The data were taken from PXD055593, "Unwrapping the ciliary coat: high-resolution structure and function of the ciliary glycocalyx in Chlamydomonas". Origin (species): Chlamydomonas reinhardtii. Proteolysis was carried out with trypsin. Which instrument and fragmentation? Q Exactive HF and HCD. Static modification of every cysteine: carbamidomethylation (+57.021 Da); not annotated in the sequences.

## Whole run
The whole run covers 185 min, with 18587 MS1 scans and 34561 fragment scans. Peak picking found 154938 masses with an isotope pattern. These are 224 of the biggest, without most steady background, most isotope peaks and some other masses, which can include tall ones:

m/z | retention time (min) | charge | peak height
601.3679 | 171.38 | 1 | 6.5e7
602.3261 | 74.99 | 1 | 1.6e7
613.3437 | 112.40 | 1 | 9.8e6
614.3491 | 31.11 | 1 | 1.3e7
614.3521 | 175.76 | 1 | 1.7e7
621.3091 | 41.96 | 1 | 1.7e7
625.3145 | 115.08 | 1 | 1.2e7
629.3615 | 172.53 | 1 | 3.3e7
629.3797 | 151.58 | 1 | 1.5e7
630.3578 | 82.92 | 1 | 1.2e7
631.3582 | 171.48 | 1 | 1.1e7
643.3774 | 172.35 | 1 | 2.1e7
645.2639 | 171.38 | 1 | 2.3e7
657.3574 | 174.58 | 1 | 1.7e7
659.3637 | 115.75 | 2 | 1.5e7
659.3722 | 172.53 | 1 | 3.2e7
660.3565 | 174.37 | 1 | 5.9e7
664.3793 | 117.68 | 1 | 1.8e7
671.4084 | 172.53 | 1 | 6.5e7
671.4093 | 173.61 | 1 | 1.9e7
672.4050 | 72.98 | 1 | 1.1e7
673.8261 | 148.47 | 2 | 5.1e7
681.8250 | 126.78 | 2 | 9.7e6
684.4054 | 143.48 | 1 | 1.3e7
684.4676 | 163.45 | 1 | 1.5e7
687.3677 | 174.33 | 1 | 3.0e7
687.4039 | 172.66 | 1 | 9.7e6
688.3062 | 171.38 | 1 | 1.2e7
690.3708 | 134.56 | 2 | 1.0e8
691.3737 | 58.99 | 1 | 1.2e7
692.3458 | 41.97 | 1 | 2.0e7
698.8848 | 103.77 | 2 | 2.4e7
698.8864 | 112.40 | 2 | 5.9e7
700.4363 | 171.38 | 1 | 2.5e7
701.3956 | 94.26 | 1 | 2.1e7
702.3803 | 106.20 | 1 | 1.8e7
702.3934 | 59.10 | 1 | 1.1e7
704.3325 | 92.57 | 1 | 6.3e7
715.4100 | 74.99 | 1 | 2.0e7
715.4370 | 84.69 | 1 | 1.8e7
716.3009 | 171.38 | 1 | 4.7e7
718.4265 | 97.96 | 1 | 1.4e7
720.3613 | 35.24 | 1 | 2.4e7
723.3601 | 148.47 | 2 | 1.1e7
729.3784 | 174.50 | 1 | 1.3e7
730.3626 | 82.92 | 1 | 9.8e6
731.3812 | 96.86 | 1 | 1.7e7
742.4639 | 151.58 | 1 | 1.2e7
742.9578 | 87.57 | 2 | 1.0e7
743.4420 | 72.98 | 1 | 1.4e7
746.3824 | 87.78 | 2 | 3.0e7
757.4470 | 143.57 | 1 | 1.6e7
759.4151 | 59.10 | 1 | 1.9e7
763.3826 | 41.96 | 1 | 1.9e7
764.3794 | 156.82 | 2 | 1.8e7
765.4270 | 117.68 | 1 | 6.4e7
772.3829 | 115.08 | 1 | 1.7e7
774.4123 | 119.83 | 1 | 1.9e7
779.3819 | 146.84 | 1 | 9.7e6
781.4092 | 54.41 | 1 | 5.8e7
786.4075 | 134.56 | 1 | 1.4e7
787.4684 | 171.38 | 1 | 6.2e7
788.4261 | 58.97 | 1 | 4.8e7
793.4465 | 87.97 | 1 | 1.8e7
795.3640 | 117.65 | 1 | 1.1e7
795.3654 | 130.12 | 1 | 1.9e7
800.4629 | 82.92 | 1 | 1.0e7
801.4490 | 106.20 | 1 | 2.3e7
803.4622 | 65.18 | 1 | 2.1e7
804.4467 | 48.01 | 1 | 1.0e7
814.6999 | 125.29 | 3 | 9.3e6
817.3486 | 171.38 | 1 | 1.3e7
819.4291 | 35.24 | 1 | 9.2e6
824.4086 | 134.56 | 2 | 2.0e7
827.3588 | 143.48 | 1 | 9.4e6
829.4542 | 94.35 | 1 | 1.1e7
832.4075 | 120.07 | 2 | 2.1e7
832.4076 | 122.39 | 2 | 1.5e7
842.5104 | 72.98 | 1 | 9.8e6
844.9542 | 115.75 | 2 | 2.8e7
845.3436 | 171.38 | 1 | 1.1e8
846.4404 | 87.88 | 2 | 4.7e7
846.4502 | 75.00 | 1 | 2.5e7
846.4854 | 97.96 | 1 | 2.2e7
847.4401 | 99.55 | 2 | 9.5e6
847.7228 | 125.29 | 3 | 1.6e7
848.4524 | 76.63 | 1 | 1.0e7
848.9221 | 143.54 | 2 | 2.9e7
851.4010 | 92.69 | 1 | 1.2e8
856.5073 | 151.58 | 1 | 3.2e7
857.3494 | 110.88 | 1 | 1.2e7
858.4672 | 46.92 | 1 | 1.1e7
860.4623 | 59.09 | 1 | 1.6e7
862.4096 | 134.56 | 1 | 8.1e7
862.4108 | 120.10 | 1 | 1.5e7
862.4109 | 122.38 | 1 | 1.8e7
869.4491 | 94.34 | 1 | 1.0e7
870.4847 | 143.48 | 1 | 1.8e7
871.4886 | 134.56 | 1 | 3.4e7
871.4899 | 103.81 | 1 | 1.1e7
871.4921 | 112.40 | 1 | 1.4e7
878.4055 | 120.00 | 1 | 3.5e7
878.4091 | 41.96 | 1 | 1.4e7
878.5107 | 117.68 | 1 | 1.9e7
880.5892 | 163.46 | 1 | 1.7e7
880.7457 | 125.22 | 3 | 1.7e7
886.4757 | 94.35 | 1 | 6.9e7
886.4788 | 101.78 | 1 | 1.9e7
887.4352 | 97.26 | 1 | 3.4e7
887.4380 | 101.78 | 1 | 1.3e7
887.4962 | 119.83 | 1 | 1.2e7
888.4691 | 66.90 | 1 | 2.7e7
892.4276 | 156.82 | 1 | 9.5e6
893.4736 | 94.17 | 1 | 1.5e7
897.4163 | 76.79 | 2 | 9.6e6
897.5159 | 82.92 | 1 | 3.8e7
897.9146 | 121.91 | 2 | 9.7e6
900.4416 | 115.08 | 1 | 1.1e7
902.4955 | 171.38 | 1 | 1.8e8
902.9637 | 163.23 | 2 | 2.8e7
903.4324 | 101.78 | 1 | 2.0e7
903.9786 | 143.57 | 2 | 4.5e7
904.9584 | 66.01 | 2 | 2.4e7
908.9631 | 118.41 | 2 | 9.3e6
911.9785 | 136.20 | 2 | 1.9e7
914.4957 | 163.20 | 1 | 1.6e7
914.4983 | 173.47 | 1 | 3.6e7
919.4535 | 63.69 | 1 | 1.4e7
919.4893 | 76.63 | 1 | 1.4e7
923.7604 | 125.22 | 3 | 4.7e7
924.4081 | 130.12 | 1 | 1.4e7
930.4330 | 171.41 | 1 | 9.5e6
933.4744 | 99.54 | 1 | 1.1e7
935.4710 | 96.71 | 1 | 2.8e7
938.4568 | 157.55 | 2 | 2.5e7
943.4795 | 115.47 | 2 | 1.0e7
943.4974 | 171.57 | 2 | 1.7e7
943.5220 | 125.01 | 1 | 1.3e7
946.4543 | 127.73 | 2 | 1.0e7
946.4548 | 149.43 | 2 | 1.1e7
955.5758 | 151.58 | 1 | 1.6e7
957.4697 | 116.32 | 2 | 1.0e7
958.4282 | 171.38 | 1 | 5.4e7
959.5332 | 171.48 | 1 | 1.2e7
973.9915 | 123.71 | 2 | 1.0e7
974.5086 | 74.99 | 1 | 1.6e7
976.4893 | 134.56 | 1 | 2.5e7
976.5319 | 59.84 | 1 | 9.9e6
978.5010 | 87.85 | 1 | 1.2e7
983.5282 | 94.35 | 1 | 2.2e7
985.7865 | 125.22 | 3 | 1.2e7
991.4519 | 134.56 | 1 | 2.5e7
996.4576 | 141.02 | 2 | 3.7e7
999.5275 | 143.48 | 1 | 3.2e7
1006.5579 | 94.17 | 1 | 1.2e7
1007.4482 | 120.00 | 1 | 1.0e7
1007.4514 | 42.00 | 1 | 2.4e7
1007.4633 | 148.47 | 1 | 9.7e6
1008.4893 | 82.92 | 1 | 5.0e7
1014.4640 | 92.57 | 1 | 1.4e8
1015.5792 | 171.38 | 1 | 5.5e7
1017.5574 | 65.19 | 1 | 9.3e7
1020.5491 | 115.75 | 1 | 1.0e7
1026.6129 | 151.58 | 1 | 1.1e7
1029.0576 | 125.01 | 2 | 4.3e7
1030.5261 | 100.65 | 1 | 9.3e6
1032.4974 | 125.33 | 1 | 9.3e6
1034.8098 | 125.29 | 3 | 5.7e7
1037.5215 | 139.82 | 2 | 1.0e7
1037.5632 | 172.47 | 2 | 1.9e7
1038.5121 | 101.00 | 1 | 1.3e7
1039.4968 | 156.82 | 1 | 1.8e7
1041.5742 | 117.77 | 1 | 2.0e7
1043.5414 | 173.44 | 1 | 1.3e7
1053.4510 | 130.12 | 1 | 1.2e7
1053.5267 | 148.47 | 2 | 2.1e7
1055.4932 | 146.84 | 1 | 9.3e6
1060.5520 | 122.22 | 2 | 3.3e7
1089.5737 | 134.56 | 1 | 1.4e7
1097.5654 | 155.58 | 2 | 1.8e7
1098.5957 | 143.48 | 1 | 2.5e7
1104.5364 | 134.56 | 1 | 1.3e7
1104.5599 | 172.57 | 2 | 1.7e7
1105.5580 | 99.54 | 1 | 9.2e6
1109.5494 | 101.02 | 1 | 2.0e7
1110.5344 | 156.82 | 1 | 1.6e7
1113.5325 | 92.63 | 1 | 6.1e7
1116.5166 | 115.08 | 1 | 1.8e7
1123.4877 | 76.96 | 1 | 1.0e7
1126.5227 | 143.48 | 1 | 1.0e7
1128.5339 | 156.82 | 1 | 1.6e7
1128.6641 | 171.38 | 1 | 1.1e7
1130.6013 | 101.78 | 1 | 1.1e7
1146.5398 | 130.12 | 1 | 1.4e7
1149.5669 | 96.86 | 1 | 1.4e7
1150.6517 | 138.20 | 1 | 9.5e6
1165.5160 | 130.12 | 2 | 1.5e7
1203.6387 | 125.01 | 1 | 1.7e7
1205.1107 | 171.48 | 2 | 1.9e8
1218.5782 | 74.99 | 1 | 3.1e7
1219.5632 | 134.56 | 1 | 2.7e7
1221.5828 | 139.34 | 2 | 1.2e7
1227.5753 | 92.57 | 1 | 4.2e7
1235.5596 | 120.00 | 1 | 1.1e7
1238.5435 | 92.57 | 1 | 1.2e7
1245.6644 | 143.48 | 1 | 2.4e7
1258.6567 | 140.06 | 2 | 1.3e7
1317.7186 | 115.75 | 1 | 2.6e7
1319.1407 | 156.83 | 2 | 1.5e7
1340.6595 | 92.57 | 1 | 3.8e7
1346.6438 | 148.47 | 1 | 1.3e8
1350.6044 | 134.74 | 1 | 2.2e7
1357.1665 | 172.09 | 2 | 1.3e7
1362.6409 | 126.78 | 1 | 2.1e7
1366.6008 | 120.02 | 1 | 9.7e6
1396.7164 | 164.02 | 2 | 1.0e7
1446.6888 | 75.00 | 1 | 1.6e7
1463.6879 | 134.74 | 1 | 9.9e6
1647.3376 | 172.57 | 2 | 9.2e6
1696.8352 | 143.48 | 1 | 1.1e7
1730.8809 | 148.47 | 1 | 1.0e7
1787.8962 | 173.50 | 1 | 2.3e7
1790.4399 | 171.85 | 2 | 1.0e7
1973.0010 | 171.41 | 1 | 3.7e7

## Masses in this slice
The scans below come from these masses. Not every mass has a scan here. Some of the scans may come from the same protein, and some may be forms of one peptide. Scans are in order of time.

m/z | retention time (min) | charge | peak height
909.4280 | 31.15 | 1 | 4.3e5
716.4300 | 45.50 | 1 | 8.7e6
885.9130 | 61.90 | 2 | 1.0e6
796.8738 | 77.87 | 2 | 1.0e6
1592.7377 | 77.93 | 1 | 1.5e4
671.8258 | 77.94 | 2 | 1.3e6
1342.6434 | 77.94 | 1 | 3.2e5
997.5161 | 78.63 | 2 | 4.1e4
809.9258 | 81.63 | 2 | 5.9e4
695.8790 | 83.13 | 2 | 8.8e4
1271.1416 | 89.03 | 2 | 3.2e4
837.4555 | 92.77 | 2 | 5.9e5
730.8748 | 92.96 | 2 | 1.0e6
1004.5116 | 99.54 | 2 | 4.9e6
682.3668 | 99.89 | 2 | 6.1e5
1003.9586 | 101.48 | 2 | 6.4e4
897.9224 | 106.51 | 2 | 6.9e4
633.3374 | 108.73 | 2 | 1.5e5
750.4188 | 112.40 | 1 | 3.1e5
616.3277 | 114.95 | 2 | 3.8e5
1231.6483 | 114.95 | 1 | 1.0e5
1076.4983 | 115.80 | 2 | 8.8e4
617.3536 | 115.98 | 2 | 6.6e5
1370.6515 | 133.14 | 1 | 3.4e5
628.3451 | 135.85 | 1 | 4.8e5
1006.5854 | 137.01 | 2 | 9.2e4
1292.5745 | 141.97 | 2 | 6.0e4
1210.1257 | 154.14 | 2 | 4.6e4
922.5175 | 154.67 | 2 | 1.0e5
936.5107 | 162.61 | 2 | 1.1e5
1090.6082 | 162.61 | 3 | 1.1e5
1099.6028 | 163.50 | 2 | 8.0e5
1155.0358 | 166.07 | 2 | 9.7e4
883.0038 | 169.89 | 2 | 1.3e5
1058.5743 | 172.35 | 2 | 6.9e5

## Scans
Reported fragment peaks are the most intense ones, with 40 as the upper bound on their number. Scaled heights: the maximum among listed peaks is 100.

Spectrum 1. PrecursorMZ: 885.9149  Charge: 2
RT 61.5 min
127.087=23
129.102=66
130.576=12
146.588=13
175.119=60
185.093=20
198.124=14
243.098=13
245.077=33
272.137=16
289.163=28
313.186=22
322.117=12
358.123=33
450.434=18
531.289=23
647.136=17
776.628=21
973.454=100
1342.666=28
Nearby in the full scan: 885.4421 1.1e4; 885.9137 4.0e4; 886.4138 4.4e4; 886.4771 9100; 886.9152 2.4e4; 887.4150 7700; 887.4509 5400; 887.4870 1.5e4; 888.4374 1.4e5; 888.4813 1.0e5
Sequence: [+42.0106]-AEDAGPSKPSEELENR, 90%
From: Cilia- and flagella-associated protein 58 central coiled coil domain-containing protein (CHLRE_13g584400v5, A8HUA7)
Annotated peaks: y1 175.119; y2 289.163; y4 531.289; y8 973.454; y12 1342.666; b2 243.098; b3 358.123; y2-NH3 272.137; int PS 185.093; int ED 245.077; int PSK 313.186

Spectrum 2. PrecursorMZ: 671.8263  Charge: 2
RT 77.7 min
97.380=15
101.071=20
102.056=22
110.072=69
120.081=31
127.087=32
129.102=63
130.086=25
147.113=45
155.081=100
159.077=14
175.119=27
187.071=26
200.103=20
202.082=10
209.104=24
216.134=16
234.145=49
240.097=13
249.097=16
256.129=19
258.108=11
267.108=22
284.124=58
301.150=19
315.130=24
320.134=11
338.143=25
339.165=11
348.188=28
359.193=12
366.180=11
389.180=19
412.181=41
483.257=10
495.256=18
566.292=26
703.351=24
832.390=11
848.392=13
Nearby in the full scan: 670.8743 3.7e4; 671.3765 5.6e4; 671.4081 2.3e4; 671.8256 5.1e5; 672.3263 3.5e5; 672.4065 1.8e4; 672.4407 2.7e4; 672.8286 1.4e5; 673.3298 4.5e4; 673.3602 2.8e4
Sequence: PGEQVEHAFNSK, 99%
From: Protein Flattop homolog (CFAP126, A8IVJ1)
Annotated peaks: y1 147.113; y2 234.145; y3 348.188; y4 495.256; y5 566.292; y6 703.351; y7 832.390; b2 155.081; b3 284.124; b4 412.181; b7++ 389.180; b8 848.392; y1-H2O 129.102; y1-NH3 130.086; y2-H2O 216.134; a2 127.087; a3 256.129; int GE-CO 159.077; int GE 187.071; int NS 202.082; int HA 209.104; int EQ-H2O 240.097; int EH-H2O 249.097; int EQ 258.108; int EH 267.108; int GEQ 315.130; int EHA-H2O 320.134; int EHA 338.143; int VEH 366.180; imm. Q 101.071; imm. E 102.056; imm. H 110.072; imm. F 120.081

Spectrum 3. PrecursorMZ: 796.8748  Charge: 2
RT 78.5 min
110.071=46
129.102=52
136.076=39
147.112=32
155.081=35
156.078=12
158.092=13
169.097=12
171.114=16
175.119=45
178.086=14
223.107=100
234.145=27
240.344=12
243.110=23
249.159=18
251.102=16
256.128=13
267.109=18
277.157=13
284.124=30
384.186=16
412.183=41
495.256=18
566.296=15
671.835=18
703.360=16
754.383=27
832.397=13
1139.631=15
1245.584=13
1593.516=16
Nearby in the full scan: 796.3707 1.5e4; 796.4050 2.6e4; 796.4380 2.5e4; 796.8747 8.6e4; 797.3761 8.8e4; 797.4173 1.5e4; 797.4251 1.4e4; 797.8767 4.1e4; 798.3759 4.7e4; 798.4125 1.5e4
Relative to scan 2, the neutral mass is about 250.10 Da heavier. Recurring here: that scan's y1, y2, y4, y5, y6 and y7.
Sequence: SYPGEQVEHAFNSK, 99%
From: Protein Flattop homolog (CFAP126, A8IVJ1)
Annotated peaks: y1 147.112; y2 234.145; y4 495.256; y5 566.296; y6 703.360; y7 832.397; y11 1245.584; y12++ 671.835; b2 251.102; y1-H2O 129.102; a2 223.107; int PG 155.081; int EH 267.109; int PGE 284.124; int PGEQ 412.183; imm. H 110.071; imm. Y 136.076

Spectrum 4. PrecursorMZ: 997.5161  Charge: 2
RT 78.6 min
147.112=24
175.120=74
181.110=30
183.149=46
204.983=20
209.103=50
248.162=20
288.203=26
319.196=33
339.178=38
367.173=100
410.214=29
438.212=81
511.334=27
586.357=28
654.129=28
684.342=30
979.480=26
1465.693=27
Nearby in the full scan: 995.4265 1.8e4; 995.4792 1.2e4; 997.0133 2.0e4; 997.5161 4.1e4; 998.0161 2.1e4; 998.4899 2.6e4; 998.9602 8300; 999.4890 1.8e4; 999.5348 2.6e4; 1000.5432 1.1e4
Sequence: SAAHALGTGAN[+0.9840]GGGGGGLGPIATK as its M+1 isotope, 75%; SAAHALGTGANGGGGGGLGPIATK as its M+2 isotope, 15%
The extra dalton could be deamidation or an isotope peak.
From: Uncharacterized protein (CHLRE_07g325751v5, A0A2K3DJH0)
Annotated peaks, taking the likeliest candidate: y1 147.112; y2 248.162; y3 319.196; y6 586.357; b4 367.173; b5 438.212; y5-H2O 511.334; y17-H2O++ 684.342; a4 339.178; a5 410.214; int AH-CO 181.110; int AH 209.103

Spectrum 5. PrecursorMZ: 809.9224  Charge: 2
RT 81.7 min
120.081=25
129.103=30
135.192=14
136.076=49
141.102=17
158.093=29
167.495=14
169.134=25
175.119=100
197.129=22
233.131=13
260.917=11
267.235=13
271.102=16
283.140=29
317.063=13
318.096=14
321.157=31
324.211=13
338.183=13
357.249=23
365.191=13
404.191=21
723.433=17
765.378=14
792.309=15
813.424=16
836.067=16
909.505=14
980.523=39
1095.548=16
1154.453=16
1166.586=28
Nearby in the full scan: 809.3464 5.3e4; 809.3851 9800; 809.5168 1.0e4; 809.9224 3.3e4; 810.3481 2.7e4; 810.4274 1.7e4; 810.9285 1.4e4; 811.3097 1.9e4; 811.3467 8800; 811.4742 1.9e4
Sequence: VPANAADAADLNHLAR, 90%
From: Cilia- and flagella-associated protein 43 (CHLRE_08g374700v5, A0A2K3DHL8)
Annotated peaks: y1 175.119; y6 723.433; y8 909.505; y9 980.523; y10 1095.548; y11 1166.586; b2 197.129; y1-NH3 158.093; a2 169.134; int PAN 283.140; int LNH 365.191

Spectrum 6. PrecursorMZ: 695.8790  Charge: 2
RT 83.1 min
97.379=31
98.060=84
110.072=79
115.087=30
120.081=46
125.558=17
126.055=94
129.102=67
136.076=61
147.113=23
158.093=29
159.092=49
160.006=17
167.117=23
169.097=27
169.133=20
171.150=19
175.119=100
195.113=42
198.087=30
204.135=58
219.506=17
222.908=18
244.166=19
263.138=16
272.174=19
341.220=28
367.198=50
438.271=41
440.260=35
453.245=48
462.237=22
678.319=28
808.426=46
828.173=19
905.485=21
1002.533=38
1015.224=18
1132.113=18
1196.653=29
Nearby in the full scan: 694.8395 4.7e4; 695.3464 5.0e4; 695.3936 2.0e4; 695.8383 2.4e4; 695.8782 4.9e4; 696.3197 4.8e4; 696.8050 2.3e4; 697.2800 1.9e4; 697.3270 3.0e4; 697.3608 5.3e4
Sequence: PPPPPPPAAEPPAR, 90%
From: TRAF3-interacting protein 1 (CHLRE_11g467739v5, A8JBY2)
Annotated peaks: y1 175.119; y4 440.260; y8 808.426; y9 905.485; y9++ 453.245; y10 1002.533; y12 1196.653; b2 195.113; y1-NH3 158.093; a2 167.117

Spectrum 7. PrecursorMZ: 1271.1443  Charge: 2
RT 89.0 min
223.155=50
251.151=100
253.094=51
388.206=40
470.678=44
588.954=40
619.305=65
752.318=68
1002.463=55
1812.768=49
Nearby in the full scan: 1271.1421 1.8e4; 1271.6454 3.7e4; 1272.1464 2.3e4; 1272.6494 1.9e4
Sequence: LHHDLEEQIHTNTQLLAENSAK, 60%
From: Cilia- and flagella-associated protein 58 central coiled coil domain-containing protein (CHLRE_13g584400v5, A8HUA7), if the peptide is right
Annotated peaks: y6 619.305; b2 251.151; b3 388.206; b8 1002.463; a2 223.155; int HD 253.094

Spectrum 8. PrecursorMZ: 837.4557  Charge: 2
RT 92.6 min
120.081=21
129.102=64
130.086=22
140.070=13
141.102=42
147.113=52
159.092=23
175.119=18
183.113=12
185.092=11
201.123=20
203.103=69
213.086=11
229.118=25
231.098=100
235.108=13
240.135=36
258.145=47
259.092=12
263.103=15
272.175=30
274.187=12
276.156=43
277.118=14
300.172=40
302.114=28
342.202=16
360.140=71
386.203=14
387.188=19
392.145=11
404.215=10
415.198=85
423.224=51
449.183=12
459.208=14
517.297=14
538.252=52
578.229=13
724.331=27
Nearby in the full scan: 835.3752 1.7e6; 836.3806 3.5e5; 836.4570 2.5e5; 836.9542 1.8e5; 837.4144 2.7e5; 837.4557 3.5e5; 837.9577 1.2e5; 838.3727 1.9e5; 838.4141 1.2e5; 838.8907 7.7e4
Sequence: TEEVVEKDLLIQEK as its M+1 isotope, 99%
From: Cilia- and flagella-associated protein 58 central coiled coil domain-containing protein (CHLRE_13g584400v5, A8HUA7)
Annotated peaks: y1 147.113; y2 276.156; y3 404.215; y4 517.297; b2 231.098; b3 360.140; b4 459.208; y1-H2O 129.102; y1-NH3 130.086; y2-H2O 258.145; y3-H2O 386.203; y3-NH3 387.188; b2-H2O 213.086; a2 203.103; int EV-CO 201.123; int EV 229.118; int EE 259.092; int DLL 342.202

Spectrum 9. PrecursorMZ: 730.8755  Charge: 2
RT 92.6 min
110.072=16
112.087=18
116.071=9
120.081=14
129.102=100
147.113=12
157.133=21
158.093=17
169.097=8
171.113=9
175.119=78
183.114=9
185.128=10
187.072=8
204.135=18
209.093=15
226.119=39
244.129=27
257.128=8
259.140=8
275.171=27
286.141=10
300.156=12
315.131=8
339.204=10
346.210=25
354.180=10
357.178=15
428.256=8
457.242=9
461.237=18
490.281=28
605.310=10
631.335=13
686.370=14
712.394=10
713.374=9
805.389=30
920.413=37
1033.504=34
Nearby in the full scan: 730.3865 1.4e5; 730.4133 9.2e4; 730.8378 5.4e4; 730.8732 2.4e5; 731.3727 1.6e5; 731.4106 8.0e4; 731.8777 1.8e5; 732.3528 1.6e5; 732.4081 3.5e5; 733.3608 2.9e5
Sequence: LADKLDAEDLAMR, 99%
From: Cilia- and flagella-associated protein 53 (CFAP53, A8IRJ7)
Annotated peaks: y1 175.119; y4 490.281; y5 605.310; y7 805.389; y8 920.413; y9 1033.504; b2 185.128; b3 300.156; y1-NH3 158.093; a2 157.133; imm. R-NH3 112.087

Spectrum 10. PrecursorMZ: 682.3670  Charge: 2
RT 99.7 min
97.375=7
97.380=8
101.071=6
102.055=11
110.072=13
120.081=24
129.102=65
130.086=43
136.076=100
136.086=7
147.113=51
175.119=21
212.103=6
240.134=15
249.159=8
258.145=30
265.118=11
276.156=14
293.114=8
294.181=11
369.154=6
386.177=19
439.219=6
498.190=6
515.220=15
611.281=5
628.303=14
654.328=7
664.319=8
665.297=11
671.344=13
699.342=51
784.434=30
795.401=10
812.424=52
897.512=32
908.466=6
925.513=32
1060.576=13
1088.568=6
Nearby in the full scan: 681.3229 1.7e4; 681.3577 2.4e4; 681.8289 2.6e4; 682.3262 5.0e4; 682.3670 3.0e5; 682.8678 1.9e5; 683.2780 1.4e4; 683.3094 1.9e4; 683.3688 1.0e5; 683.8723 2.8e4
Sequence: RNDELALLYEK, 99%
From: Cilia- and flagella-associated protein 58 central coiled coil domain-containing protein (CHLRE_13g584400v5, A8HUA7)
Annotated peaks: y1 147.113; y2 276.156; y3 439.219; b3 386.177; b4 515.220; b5 628.303; b6 699.342; b7 812.424; b8 925.513; b9 1088.568; y1-H2O 129.102; y1-NH3 130.086; y2-H2O 258.145; b3-NH3 369.154; b4-NH3 498.190; b5-NH3 611.281; b7-NH3 795.401; a6 671.344; a7 784.434; a8 897.512; a9 1060.576; int YE-CO 265.118; int YE 293.114; imm. E 102.055; imm. Y 136.076

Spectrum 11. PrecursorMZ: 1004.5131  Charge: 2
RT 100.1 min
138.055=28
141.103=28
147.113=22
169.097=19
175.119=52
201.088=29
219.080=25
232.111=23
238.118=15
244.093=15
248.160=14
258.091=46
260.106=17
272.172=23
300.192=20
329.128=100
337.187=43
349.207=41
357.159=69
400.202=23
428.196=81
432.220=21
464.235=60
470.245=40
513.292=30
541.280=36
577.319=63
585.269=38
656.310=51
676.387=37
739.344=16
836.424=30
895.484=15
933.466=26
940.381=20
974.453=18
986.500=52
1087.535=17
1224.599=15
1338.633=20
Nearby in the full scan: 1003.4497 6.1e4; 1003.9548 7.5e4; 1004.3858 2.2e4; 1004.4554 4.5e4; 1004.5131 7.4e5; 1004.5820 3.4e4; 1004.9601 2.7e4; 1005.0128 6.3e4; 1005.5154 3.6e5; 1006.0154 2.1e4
Sequence: AEIDKLNHIINEADQER, 90%
From: Cilia- and flagella-associated protein 58 central coiled coil domain-containing protein (CHLRE_13g584400v5, A8HUA7)
Annotated peaks: y1 175.119; y3 432.220; y8 974.453; y9 1087.535; y10 1224.599; y11 1338.633; b2 201.088

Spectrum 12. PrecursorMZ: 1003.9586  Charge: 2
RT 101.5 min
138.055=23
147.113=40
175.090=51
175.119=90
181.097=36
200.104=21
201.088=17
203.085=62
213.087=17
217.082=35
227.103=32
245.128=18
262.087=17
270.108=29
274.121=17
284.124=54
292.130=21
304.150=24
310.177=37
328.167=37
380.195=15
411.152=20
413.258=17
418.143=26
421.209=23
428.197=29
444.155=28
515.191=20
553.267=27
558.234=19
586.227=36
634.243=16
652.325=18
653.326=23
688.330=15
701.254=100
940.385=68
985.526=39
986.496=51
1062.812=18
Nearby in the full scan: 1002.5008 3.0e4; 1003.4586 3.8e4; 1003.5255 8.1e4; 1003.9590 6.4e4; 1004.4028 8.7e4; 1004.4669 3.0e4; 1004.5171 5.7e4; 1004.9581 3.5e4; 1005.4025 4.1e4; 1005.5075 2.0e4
Sequence: AMASELNM[+15.9949]YQAQVNEYK as its M+1 isotope, 70%
From: Cilia- and flagella-associated protein 58 central coiled coil domain-containing protein (CHLRE_13g584400v5, A8HUA7), if the peptide is right
Annotated peaks: y1 147.113; y2 310.177; y4 553.267; y5 652.325; b2 203.085; b3 274.121; y3-H2O 421.209; a2 175.090; y5 M+1 653.326

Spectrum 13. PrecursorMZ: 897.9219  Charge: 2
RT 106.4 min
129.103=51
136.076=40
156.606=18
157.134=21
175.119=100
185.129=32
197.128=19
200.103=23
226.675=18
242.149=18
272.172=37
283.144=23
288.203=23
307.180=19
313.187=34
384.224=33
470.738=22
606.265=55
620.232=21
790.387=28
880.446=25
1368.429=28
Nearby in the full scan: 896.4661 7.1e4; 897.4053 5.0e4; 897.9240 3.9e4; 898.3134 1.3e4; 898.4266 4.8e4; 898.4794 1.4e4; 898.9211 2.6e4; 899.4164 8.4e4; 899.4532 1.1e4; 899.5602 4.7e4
Sequence: AIQAVDIYEADGENMR, 80%
From: WW domain-containing protein (CHLRE_10g421950v5, A0A2K3D995), if the peptide is right
Annotated peaks: y1 175.119; y5 606.265; b2 185.129; b3 313.187; b4 384.224; a2 157.134; int QA 200.103; int IQ 242.149; imm. Y 136.076

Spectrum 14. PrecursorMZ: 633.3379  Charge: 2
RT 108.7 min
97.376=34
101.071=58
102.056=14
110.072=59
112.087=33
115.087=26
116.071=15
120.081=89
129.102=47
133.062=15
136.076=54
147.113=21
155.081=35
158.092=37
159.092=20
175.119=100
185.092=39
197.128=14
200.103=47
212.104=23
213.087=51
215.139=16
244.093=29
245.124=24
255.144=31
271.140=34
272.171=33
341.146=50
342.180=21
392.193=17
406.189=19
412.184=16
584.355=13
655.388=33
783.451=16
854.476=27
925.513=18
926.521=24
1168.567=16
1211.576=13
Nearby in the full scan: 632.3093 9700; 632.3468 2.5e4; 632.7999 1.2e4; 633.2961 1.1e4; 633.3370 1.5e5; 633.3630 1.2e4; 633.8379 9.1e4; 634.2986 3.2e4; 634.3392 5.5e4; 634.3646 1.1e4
Sequence: PDQAAQAAQLPR, 99%
From: Uncharacterized protein (CHLRE_01g026600v5, A8HQ77)
Annotated peaks: y1 175.119; y2 272.171; y5 584.355; y6 655.388; y7 783.451; y8 854.476; y9 925.513; b2 213.087; b3 341.146; b4 412.184; y1-NH3 158.092; y2-NH3 255.144; a2 185.092; int QAA 271.140; int AAQA 342.180; imm. Q 101.071; imm. R-NH3 112.087

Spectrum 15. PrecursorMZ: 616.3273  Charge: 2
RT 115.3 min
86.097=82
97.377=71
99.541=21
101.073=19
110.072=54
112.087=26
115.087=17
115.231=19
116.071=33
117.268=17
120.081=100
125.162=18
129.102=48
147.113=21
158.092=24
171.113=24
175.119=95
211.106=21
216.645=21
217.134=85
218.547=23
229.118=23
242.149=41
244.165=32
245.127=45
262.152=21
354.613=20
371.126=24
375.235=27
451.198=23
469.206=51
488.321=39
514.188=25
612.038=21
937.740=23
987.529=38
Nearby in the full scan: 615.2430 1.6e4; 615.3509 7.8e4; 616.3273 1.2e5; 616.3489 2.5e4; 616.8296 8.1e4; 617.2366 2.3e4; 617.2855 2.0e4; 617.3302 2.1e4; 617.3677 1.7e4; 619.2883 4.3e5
Sequence: PFNQQEILSR, 99%
From: Uncharacterized protein (CHLRE_07g325751v5, A0A2K3DJH0)
Annotated peaks: y1 175.119; y2 262.152; y3 375.235; y4 488.321; y8 987.529; b2 245.127; y1-NH3 158.092; a2 217.134; imm. L/I 86.097; imm. Q 101.073; imm. R-NH3 112.087; imm. F 120.081

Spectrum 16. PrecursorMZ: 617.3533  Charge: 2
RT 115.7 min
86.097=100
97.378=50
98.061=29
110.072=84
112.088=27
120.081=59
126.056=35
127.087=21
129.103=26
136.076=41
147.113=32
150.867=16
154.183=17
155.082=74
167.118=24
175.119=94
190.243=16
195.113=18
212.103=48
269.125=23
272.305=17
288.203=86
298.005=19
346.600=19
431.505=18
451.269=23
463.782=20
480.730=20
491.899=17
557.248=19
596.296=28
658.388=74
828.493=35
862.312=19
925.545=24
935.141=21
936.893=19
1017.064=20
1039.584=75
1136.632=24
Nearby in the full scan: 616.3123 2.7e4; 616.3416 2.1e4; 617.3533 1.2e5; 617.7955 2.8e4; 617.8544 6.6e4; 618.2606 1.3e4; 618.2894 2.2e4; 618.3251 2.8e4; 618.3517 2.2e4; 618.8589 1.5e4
Sequence: PPGGPGLGIAELR, 99%
From: Uncharacterized protein (CHLRE_07g325751v5, A0A2K3DJH0)
Annotated peaks: y1 175.119; y2 288.203; y6 658.388; y8 828.493; y9 925.545; y11 1039.584; y12 1136.632; b2 195.113; a2 167.118; int PGG 212.103; int GGPG 269.125; imm. L/I 86.097; imm. R-NH3 112.088

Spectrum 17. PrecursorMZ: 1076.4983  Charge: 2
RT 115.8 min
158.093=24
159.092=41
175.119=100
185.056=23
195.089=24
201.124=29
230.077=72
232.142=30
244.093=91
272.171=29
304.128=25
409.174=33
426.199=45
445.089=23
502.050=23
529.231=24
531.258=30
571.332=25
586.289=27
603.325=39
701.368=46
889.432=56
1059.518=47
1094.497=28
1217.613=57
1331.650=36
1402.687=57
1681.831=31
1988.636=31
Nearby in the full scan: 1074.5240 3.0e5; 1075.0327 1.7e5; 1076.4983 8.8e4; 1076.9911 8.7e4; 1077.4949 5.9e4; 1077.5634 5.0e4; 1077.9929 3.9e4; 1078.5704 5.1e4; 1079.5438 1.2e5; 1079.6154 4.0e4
Sequence: AGDLDDYANGTGLGMGLGGGQGR, 90%
From: Uncharacterized protein (CHLRE_07g325751v5, A0A2K3DJH0)
Annotated peaks: y1 175.119; y2 232.142; y8 701.368; y10 889.432; y14 1217.613; y15 1331.650; y16 1402.687; b3 244.093; y1-NH3 158.093

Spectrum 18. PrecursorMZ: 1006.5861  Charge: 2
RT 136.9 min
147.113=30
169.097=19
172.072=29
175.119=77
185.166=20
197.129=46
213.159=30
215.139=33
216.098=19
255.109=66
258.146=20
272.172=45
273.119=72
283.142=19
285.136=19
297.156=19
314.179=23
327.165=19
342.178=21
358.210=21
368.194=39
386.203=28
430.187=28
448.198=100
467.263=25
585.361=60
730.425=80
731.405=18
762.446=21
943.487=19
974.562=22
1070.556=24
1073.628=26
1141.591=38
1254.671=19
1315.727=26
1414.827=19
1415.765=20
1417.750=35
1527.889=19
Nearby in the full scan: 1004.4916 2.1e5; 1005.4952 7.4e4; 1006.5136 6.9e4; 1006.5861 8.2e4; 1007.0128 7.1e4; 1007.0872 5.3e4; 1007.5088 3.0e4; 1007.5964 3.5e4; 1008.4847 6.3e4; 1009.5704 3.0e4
Sequence: GNTLVLVNGAVGGFKPVIEK, 99%
From: Uncharacterized protein (CHLRE_10g463350v5, A8I1E4)
Annotated peaks: y1 147.113; y5 585.361; y9 974.562; y10 1073.628; y13 1315.727; y15 1527.889; b2 172.072; b3 273.119; b4 386.203; y2-H2O 258.146; b3-H2O 255.109; b4-H2O 368.194; b5-H2O 467.263; a4 358.210; int VNGA 342.178

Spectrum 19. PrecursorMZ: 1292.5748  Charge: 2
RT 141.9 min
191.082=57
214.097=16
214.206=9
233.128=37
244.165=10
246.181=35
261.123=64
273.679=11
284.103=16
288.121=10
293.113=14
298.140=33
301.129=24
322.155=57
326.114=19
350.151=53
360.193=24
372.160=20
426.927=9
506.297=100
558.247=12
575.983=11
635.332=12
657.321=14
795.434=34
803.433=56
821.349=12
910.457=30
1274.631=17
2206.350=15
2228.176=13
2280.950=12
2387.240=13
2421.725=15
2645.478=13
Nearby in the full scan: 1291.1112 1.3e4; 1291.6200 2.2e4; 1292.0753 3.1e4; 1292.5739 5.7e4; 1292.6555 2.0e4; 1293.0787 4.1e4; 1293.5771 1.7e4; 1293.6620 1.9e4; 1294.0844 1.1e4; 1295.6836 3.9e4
Sequence: YWWNAETGESTYYEPAEPYVK as its M+1 isotope, 70%; YWWN[+0.9840]AETGESTYYEPAEPYVK, 20%
The extra dalton could be deamidation or an isotope peak.
From: WW domain-containing protein (CHLRE_10g421950v5, A0A2K3D995)
Annotated peaks, taking the likeliest candidate: y2 246.181; y4 506.297; y7 803.433; b2 350.151; a2 322.155; int ETG 288.121; int EPA 298.140; int PYV 360.193; int WWNA 558.247; int PAEPYV 657.321

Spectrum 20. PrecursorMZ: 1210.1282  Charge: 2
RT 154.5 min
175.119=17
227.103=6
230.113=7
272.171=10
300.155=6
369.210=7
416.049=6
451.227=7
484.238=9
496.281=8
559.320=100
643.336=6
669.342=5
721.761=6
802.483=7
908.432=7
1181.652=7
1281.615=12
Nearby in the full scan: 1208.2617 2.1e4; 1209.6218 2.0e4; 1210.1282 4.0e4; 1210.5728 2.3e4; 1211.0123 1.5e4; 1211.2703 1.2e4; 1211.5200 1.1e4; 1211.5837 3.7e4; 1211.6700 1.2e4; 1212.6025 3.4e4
Sequence: SPEGLVLAAALDAPGPGGGGGDPSLSR as its M+1 isotope, 60%
From: Cilia- and flagella-associated protein 43 (CHLRE_08g374700v5, A0A2K3DHL8), if the peptide is right
Annotated peaks: y1 175.119; y5 559.320; y15 1281.615; b5 484.238; int PE 227.103; int EGL 300.155

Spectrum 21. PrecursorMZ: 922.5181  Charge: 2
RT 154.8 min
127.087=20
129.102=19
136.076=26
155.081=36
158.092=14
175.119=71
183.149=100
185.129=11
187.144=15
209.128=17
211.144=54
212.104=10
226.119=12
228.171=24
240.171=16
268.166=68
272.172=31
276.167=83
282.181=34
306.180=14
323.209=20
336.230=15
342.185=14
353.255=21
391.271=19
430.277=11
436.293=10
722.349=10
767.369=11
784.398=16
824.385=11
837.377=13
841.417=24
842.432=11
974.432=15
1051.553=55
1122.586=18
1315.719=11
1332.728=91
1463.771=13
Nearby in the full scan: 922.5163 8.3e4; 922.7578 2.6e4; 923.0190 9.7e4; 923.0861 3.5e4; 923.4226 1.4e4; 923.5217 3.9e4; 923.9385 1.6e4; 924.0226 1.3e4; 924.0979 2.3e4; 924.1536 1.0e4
Sequence: LGPLMPLAPIGPPQADTR, 99%
From: WW domain-containing protein (CHLRE_10g421950v5, A0A2K3D995)
Annotated peaks: y1 175.119; y2 276.167; y7 784.398; y8 841.417; y10 1051.553; y11 1122.586; y13 1332.728; y14 1463.771; b3 268.166; y1-NH3 158.092; y7-NH3 767.369; y8-NH3 824.385; a3 240.171; int GP-CO 127.087; int GP 155.081; int PL-CO 183.149; int LA 185.129; int PL 211.144; int PQ 226.119; int PLA 282.181; int PLM 342.185

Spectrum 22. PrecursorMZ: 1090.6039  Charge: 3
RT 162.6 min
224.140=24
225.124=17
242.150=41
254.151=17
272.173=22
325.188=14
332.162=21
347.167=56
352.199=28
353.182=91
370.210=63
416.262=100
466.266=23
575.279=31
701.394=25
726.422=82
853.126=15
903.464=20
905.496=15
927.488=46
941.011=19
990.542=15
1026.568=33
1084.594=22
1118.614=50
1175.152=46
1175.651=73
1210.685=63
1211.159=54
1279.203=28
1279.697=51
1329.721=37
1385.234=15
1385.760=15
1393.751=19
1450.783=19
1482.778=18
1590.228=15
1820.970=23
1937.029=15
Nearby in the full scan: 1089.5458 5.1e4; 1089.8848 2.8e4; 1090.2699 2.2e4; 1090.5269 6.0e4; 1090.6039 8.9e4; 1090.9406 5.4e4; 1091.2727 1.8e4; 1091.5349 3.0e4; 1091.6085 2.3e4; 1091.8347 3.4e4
Sequence: QLQLQTHALGQAVAGVSDALALRPELGDQLR as its M+1 isotope, 98%
From: Uncharacterized protein (CHLRE_07g325751v5, A0A2K3DJH0)
Annotated peaks: y3 416.262; y6 701.394; y8 927.488; y13++ 726.422; y17++ 905.496; y18++ 941.011; y19++ 990.542; y22++ 1118.614; y23++ 1175.152; y25++ 1279.203; y26++ 1329.721; y27++ 1393.751; b2 242.150; b3 370.210; y27-NH3++ 1385.234; b2-H2O 224.140; b2-NH3 225.124; b3-H2O 352.199; b3-NH3 353.182; b4-NH3 466.266; b8-NH3 903.464; b29-NH3++ 1482.778; p-NH3+++ 1084.594; y23++ M+1 1175.651; y25++ M+1 1279.697

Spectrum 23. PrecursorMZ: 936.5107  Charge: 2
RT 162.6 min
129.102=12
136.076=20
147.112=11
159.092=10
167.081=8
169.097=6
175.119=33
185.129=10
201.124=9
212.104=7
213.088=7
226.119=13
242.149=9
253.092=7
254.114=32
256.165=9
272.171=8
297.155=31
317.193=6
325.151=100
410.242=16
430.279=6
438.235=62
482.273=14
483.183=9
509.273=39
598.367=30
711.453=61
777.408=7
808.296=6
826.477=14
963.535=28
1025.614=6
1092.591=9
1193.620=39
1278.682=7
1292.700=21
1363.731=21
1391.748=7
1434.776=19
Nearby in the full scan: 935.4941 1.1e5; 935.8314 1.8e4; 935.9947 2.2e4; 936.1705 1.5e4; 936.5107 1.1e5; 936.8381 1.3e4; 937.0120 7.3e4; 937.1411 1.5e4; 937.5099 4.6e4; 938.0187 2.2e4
Sequence: [-17.0265]-QAAALAAVTEHDLPALAAR, 99%
From: Uncharacterized protein (CHLRE_07g325751v5, A0A2K3DJH0)
Annotated peaks: y1 175.119; y3 317.193; y4 430.279; y6 598.367; y7 711.453; y8 826.477; y9 963.535; y9++ 482.273; y10 1092.591; y11 1193.620; y12 1292.700; y13 1363.731; y14 1434.776; b3 254.114; b4 325.151; b5 438.235; b6 509.273; a3 226.119; a4 297.155; a5 410.242; int PA 169.097; int AL 185.129; int VT 201.124; int AAV 242.149; int HD 253.092; int AAL 256.165; int TEHD 483.183

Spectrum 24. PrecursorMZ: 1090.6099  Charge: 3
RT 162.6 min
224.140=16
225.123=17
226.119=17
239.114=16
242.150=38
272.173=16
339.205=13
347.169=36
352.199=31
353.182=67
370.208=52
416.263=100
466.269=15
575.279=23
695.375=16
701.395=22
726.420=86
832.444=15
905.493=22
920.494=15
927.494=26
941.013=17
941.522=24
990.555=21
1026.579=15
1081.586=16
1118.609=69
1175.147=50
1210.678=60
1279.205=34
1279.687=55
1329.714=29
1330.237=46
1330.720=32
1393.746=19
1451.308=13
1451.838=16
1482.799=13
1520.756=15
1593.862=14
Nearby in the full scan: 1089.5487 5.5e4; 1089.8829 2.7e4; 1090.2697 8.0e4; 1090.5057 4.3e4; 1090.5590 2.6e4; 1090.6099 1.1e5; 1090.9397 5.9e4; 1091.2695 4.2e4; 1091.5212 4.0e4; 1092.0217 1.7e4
Sequence: QLQLQTHALGQAVAGVSDALALRPELGDQLR as its M+1 isotope, 99%
From: Uncharacterized protein (CHLRE_07g325751v5, A0A2K3DJH0)
Annotated peaks: y3 416.263; y6 701.395; y8 927.494; y13 1451.838; y13++ 726.420; y17++ 905.493; y18++ 941.013; y19++ 990.555; y22++ 1118.609; y23++ 1175.147; y24++ 1210.678; y25++ 1279.205; y26++ 1329.714; y27++ 1393.746; b2 242.150; b3 370.208; b8 920.494; y21-NH3++ 1081.586; b2-H2O 224.140; b2-NH3 225.123; b3-H2O 352.199; b3-NH3 353.182; b4-NH3 466.269; b6-NH3 695.375; b7-NH3 832.444; b29-NH3++ 1482.799; int TH 239.114; y18++ M+1 941.522

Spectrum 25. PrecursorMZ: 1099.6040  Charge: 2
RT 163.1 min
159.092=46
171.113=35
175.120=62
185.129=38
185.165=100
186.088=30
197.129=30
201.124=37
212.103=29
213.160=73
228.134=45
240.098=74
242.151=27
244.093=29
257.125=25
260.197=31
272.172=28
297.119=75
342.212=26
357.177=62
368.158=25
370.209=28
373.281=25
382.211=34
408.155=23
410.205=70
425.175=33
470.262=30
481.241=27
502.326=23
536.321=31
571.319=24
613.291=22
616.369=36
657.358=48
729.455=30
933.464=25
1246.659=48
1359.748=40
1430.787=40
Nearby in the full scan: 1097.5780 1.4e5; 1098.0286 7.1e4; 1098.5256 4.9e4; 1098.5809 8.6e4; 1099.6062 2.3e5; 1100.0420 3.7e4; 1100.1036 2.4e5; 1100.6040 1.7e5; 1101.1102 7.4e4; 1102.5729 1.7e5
Sequence: LVEQGAGLAIGEETTLNELLK, 99%
From: Cilia- and flagella-associated protein 58 central coiled coil domain-containing protein (CHLRE_13g584400v5, A8HUA7)
Annotated peaks: y2 260.197; y3 373.281; y4 502.326; y5 616.369; y6 729.455; y11 1246.659; y12 1359.748; y13 1430.787; b2 213.160; b4 470.262; a2 185.165; int GAG 186.088; int AGL 242.151; int QGA 257.125; int VEQ 357.177

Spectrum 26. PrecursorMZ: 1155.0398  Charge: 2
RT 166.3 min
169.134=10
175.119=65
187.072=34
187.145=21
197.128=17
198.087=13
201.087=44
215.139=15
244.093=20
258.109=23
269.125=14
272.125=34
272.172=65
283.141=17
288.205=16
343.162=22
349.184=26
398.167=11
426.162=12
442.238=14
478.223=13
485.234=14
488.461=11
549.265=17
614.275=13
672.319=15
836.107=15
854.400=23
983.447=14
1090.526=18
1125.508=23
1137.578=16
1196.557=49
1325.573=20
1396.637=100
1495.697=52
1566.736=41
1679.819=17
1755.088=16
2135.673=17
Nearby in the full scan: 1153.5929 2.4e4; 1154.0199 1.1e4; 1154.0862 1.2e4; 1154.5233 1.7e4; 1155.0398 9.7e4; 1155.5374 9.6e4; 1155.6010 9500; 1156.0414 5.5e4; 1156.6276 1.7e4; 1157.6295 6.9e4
Sequence: GDAEAGELAVAEAAAEAAYAESSR, 99%
From: Cilia- and flagella-associated protein 43 (CHLRE_08g374700v5, A0A2K3DHL8)
Annotated peaks: y1 175.119; y3 349.184; y4 478.223; y5 549.265; y8 854.400; y9 983.447; y11 1125.508; y12 1196.557; y13 1325.573; y14 1396.637; y15 1495.697; y16 1566.736; y17 1679.819; b3 244.093; b5-H2O 426.162; int DA 187.072; int AE 201.087; int EAG 258.109; int AEA 272.125; int AEAA 343.162

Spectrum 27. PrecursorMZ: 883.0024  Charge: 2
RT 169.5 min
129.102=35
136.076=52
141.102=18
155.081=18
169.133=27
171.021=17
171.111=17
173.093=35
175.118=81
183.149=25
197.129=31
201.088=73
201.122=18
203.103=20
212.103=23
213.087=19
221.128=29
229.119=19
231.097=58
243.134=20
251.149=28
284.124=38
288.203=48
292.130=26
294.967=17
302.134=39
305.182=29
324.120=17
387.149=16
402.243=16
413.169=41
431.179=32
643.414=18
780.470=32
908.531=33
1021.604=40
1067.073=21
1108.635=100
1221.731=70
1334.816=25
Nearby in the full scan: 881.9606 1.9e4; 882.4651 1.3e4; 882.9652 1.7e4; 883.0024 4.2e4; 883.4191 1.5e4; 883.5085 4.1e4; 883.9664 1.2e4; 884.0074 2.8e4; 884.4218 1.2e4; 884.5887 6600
Sequence: AETEILSLQHLLELR, 99%
From: Dynein regulatory complex protein 12 (CHLRE_03g156300v5, A0A2K3DW17)
Annotated peaks: y1 175.118; y2 288.203; y5 643.414; y6 780.470; y7 908.531; y8 1021.604; y9 1108.635; y10 1221.731; y11 1334.816; b2 201.088; b3 302.134; b4 431.179; b3-H2O 284.124; b4-H2O 413.169; a2 173.093; int LS 201.122; int ET-CO 203.103; int ET-H2O 213.087; int ET 231.097; int EI 243.134; int HL 251.149

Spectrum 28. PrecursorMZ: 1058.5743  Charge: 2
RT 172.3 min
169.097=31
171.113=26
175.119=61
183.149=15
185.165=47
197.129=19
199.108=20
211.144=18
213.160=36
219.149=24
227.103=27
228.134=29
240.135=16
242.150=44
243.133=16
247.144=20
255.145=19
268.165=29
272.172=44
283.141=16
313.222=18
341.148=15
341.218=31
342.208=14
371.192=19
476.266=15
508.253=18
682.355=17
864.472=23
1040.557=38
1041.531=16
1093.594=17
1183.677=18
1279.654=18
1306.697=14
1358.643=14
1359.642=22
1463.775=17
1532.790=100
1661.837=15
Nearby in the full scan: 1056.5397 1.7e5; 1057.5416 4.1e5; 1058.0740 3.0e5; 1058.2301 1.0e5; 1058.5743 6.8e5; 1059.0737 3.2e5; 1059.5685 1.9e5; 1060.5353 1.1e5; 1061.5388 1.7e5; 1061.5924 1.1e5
Sequence: IVAGLEPENTNIFLQMLGR as its M+1 isotope, 90%
From: TRAF3-interacting protein 1 (CHLRE_11g467739v5, A8JBY2)
Annotated peaks: y1 175.119; y4 476.266; y7 864.472; y11 1306.697; y13 1532.790; y14 1661.837; b2 213.160; b4 341.218; a2 185.165; a4 313.222; int VAG 228.134; int AGL 242.150; int PEN 341.148; int AGLE 371.192

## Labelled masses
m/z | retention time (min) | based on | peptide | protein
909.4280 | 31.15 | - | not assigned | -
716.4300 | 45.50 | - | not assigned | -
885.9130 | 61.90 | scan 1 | [+42.0106]-AEDAGPSKPSEELENR | Cilia- and flagella-associated protein 58 central coiled coil domain-containing protein (A8HUA7)
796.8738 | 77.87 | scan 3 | SYPGEQVEHAFNSK | CFAP126
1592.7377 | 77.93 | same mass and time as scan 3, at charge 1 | SYPGEQVEHAFNSK | CFAP126
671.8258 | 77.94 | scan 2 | PGEQVEHAFNSK | CFAP126
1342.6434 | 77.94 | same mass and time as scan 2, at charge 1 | PGEQVEHAFNSK | CFAP126
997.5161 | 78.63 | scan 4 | SAAHALGTGAN[+0.9840]GGGGGGLGPIATK as its M+1 isotope (uncertain) | Uncharacterized protein (A0A2K3DJH0)
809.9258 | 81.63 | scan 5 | VPANAADAADLNHLAR | Cilia- and flagella-associated protein 43 (A0A2K3DHL8)
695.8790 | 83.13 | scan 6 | PPPPPPPAAEPPAR | TRAF3-interacting protein 1 (A8JBY2)
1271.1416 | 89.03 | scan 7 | LHHDLEEQIHTNTQLLAENSAK (uncertain) | Cilia- and flagella-associated protein 58 central coiled coil domain-containing protein (A8HUA7), if the peptide is right
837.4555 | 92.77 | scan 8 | TEEVVEKDLLIQEK as its M+1 isotope | Cilia- and flagella-associated protein 58 central coiled coil domain-containing protein (A8HUA7)
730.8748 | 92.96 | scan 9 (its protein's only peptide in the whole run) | LADKLDAEDLAMR | CFAP53 (rests on one peptide)
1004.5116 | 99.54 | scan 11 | AEIDKLNHIINEADQER | Cilia- and flagella-associated protein 58 central coiled coil domain-containing protein (A8HUA7)
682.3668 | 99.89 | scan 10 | RNDELALLYEK | Cilia- and flagella-associated protein 58 central coiled coil domain-containing protein (A8HUA7)
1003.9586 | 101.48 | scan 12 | AMASELNM[+15.9949]YQAQVNEYK as its M+1 isotope (uncertain) | Cilia- and flagella-associated protein 58 central coiled coil domain-containing protein (A8HUA7), if the peptide is right
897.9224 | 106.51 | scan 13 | AIQAVDIYEADGENMR (uncertain) | WW domain-containing protein (A0A2K3D995), if the peptide is right
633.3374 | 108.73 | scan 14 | PDQAAQAAQLPR | Uncharacterized protein (A8HQ77)
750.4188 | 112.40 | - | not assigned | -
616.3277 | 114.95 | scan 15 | PFNQQEILSR | Uncharacterized protein (A0A2K3DJH0)
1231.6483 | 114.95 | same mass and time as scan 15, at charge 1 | PFNQQEILSR | Uncharacterized protein (A0A2K3DJH0)
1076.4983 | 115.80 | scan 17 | AGDLDDYANGTGLGMGLGGGQGR | Uncharacterized protein (A0A2K3DJH0)
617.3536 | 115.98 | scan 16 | PPGGPGLGIAELR | Uncharacterized protein (A0A2K3DJH0)
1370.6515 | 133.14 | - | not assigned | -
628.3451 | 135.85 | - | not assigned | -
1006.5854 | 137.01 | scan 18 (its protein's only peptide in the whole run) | GNTLVLVNGAVGGFKPVIEK | Uncharacterized protein (A8I1E4) (rests on one peptide)
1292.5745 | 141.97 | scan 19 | YWWNAETGESTYYEPAEPYVK as its M+1 isotope (uncertain) | WW domain-containing protein (A0A2K3D995)
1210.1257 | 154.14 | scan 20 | SPEGLVLAAALDAPGPGGGGGDPSLSR as its M+1 isotope (uncertain) | Cilia- and flagella-associated protein 43 (A0A2K3DHL8), if the peptide is right
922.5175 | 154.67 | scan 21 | LGPLMPLAPIGPPQADTR | WW domain-containing protein (A0A2K3D995)
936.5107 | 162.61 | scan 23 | [-17.0265]-QAAALAAVTEHDLPALAAR | Uncharacterized protein (A0A2K3DJH0)
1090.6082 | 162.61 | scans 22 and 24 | QLQLQTHALGQAVAGVSDALALRPELGDQLR as its M+1 isotope | Uncharacterized protein (A0A2K3DJH0)
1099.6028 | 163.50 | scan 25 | LVEQGAGLAIGEETTLNELLK | Cilia- and flagella-associated protein 58 central coiled coil domain-containing protein (A8HUA7)
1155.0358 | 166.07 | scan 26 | GDAEAGELAVAEAAAEAAYAESSR | Cilia- and flagella-associated protein 43 (A0A2K3DHL8)
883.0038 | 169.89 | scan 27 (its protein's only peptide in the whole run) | AETEILSLQHLLELR | Dynein regulatory complex protein 12 (A0A2K3DW17) (rests on one peptide)
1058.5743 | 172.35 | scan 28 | IVAGLEPENTNIFLQMLGR as its M+1 isotope | TRAF3-interacting protein 1 (A8JBY2)

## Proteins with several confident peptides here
- Scans 1, 8, 10, 11 and 25: 5 peptides of Cilia- and flagella-associated protein 58 central coiled coil domain-containing protein (CHLRE_13g584400v5, A8HUA7). These scans cover residues 2-17, 136-156, 583-599, 623-633 and 744-757 of its 868 residues. Scans 7 and 12 may belong here too.
- Scans 2 and 3: 2 peptides of Protein Flattop homolog (CFAP126, A8IVJ1). These scans cover residues 4-17 of its 137 residues.
- Scans 4, 15, 16, 17, 22, 23 and 24: 6 peptides of Uncharacterized protein (CHLRE_07g325751v5, A0A2K3DJH0). These scans cover residues 94-103, 459-477, 551-605, 658-670 and 698-720 of its 754 residues.
- Scans 5 and 26: 2 peptides of Cilia- and flagella-associated protein 43 (CHLRE_08g374700v5, A0A2K3DHL8). These scans cover residues 693-708 and 2370-2393 of its 2630 residues. Scan 20 may belong here too.
- Scans 6 and 28: 2 peptides of TRAF3-interacting protein 1 (CHLRE_11g467739v5, A8JBY2). These scans cover residues 97-115 and 227-240 of its 510 residues.
- Scans 19 and 21: 2 peptides of WW domain-containing protein (CHLRE_10g421950v5, A0A2K3D995). These scans cover residues 27-44 and 703-723 of its 755 residues. Scan 13 may belong here too.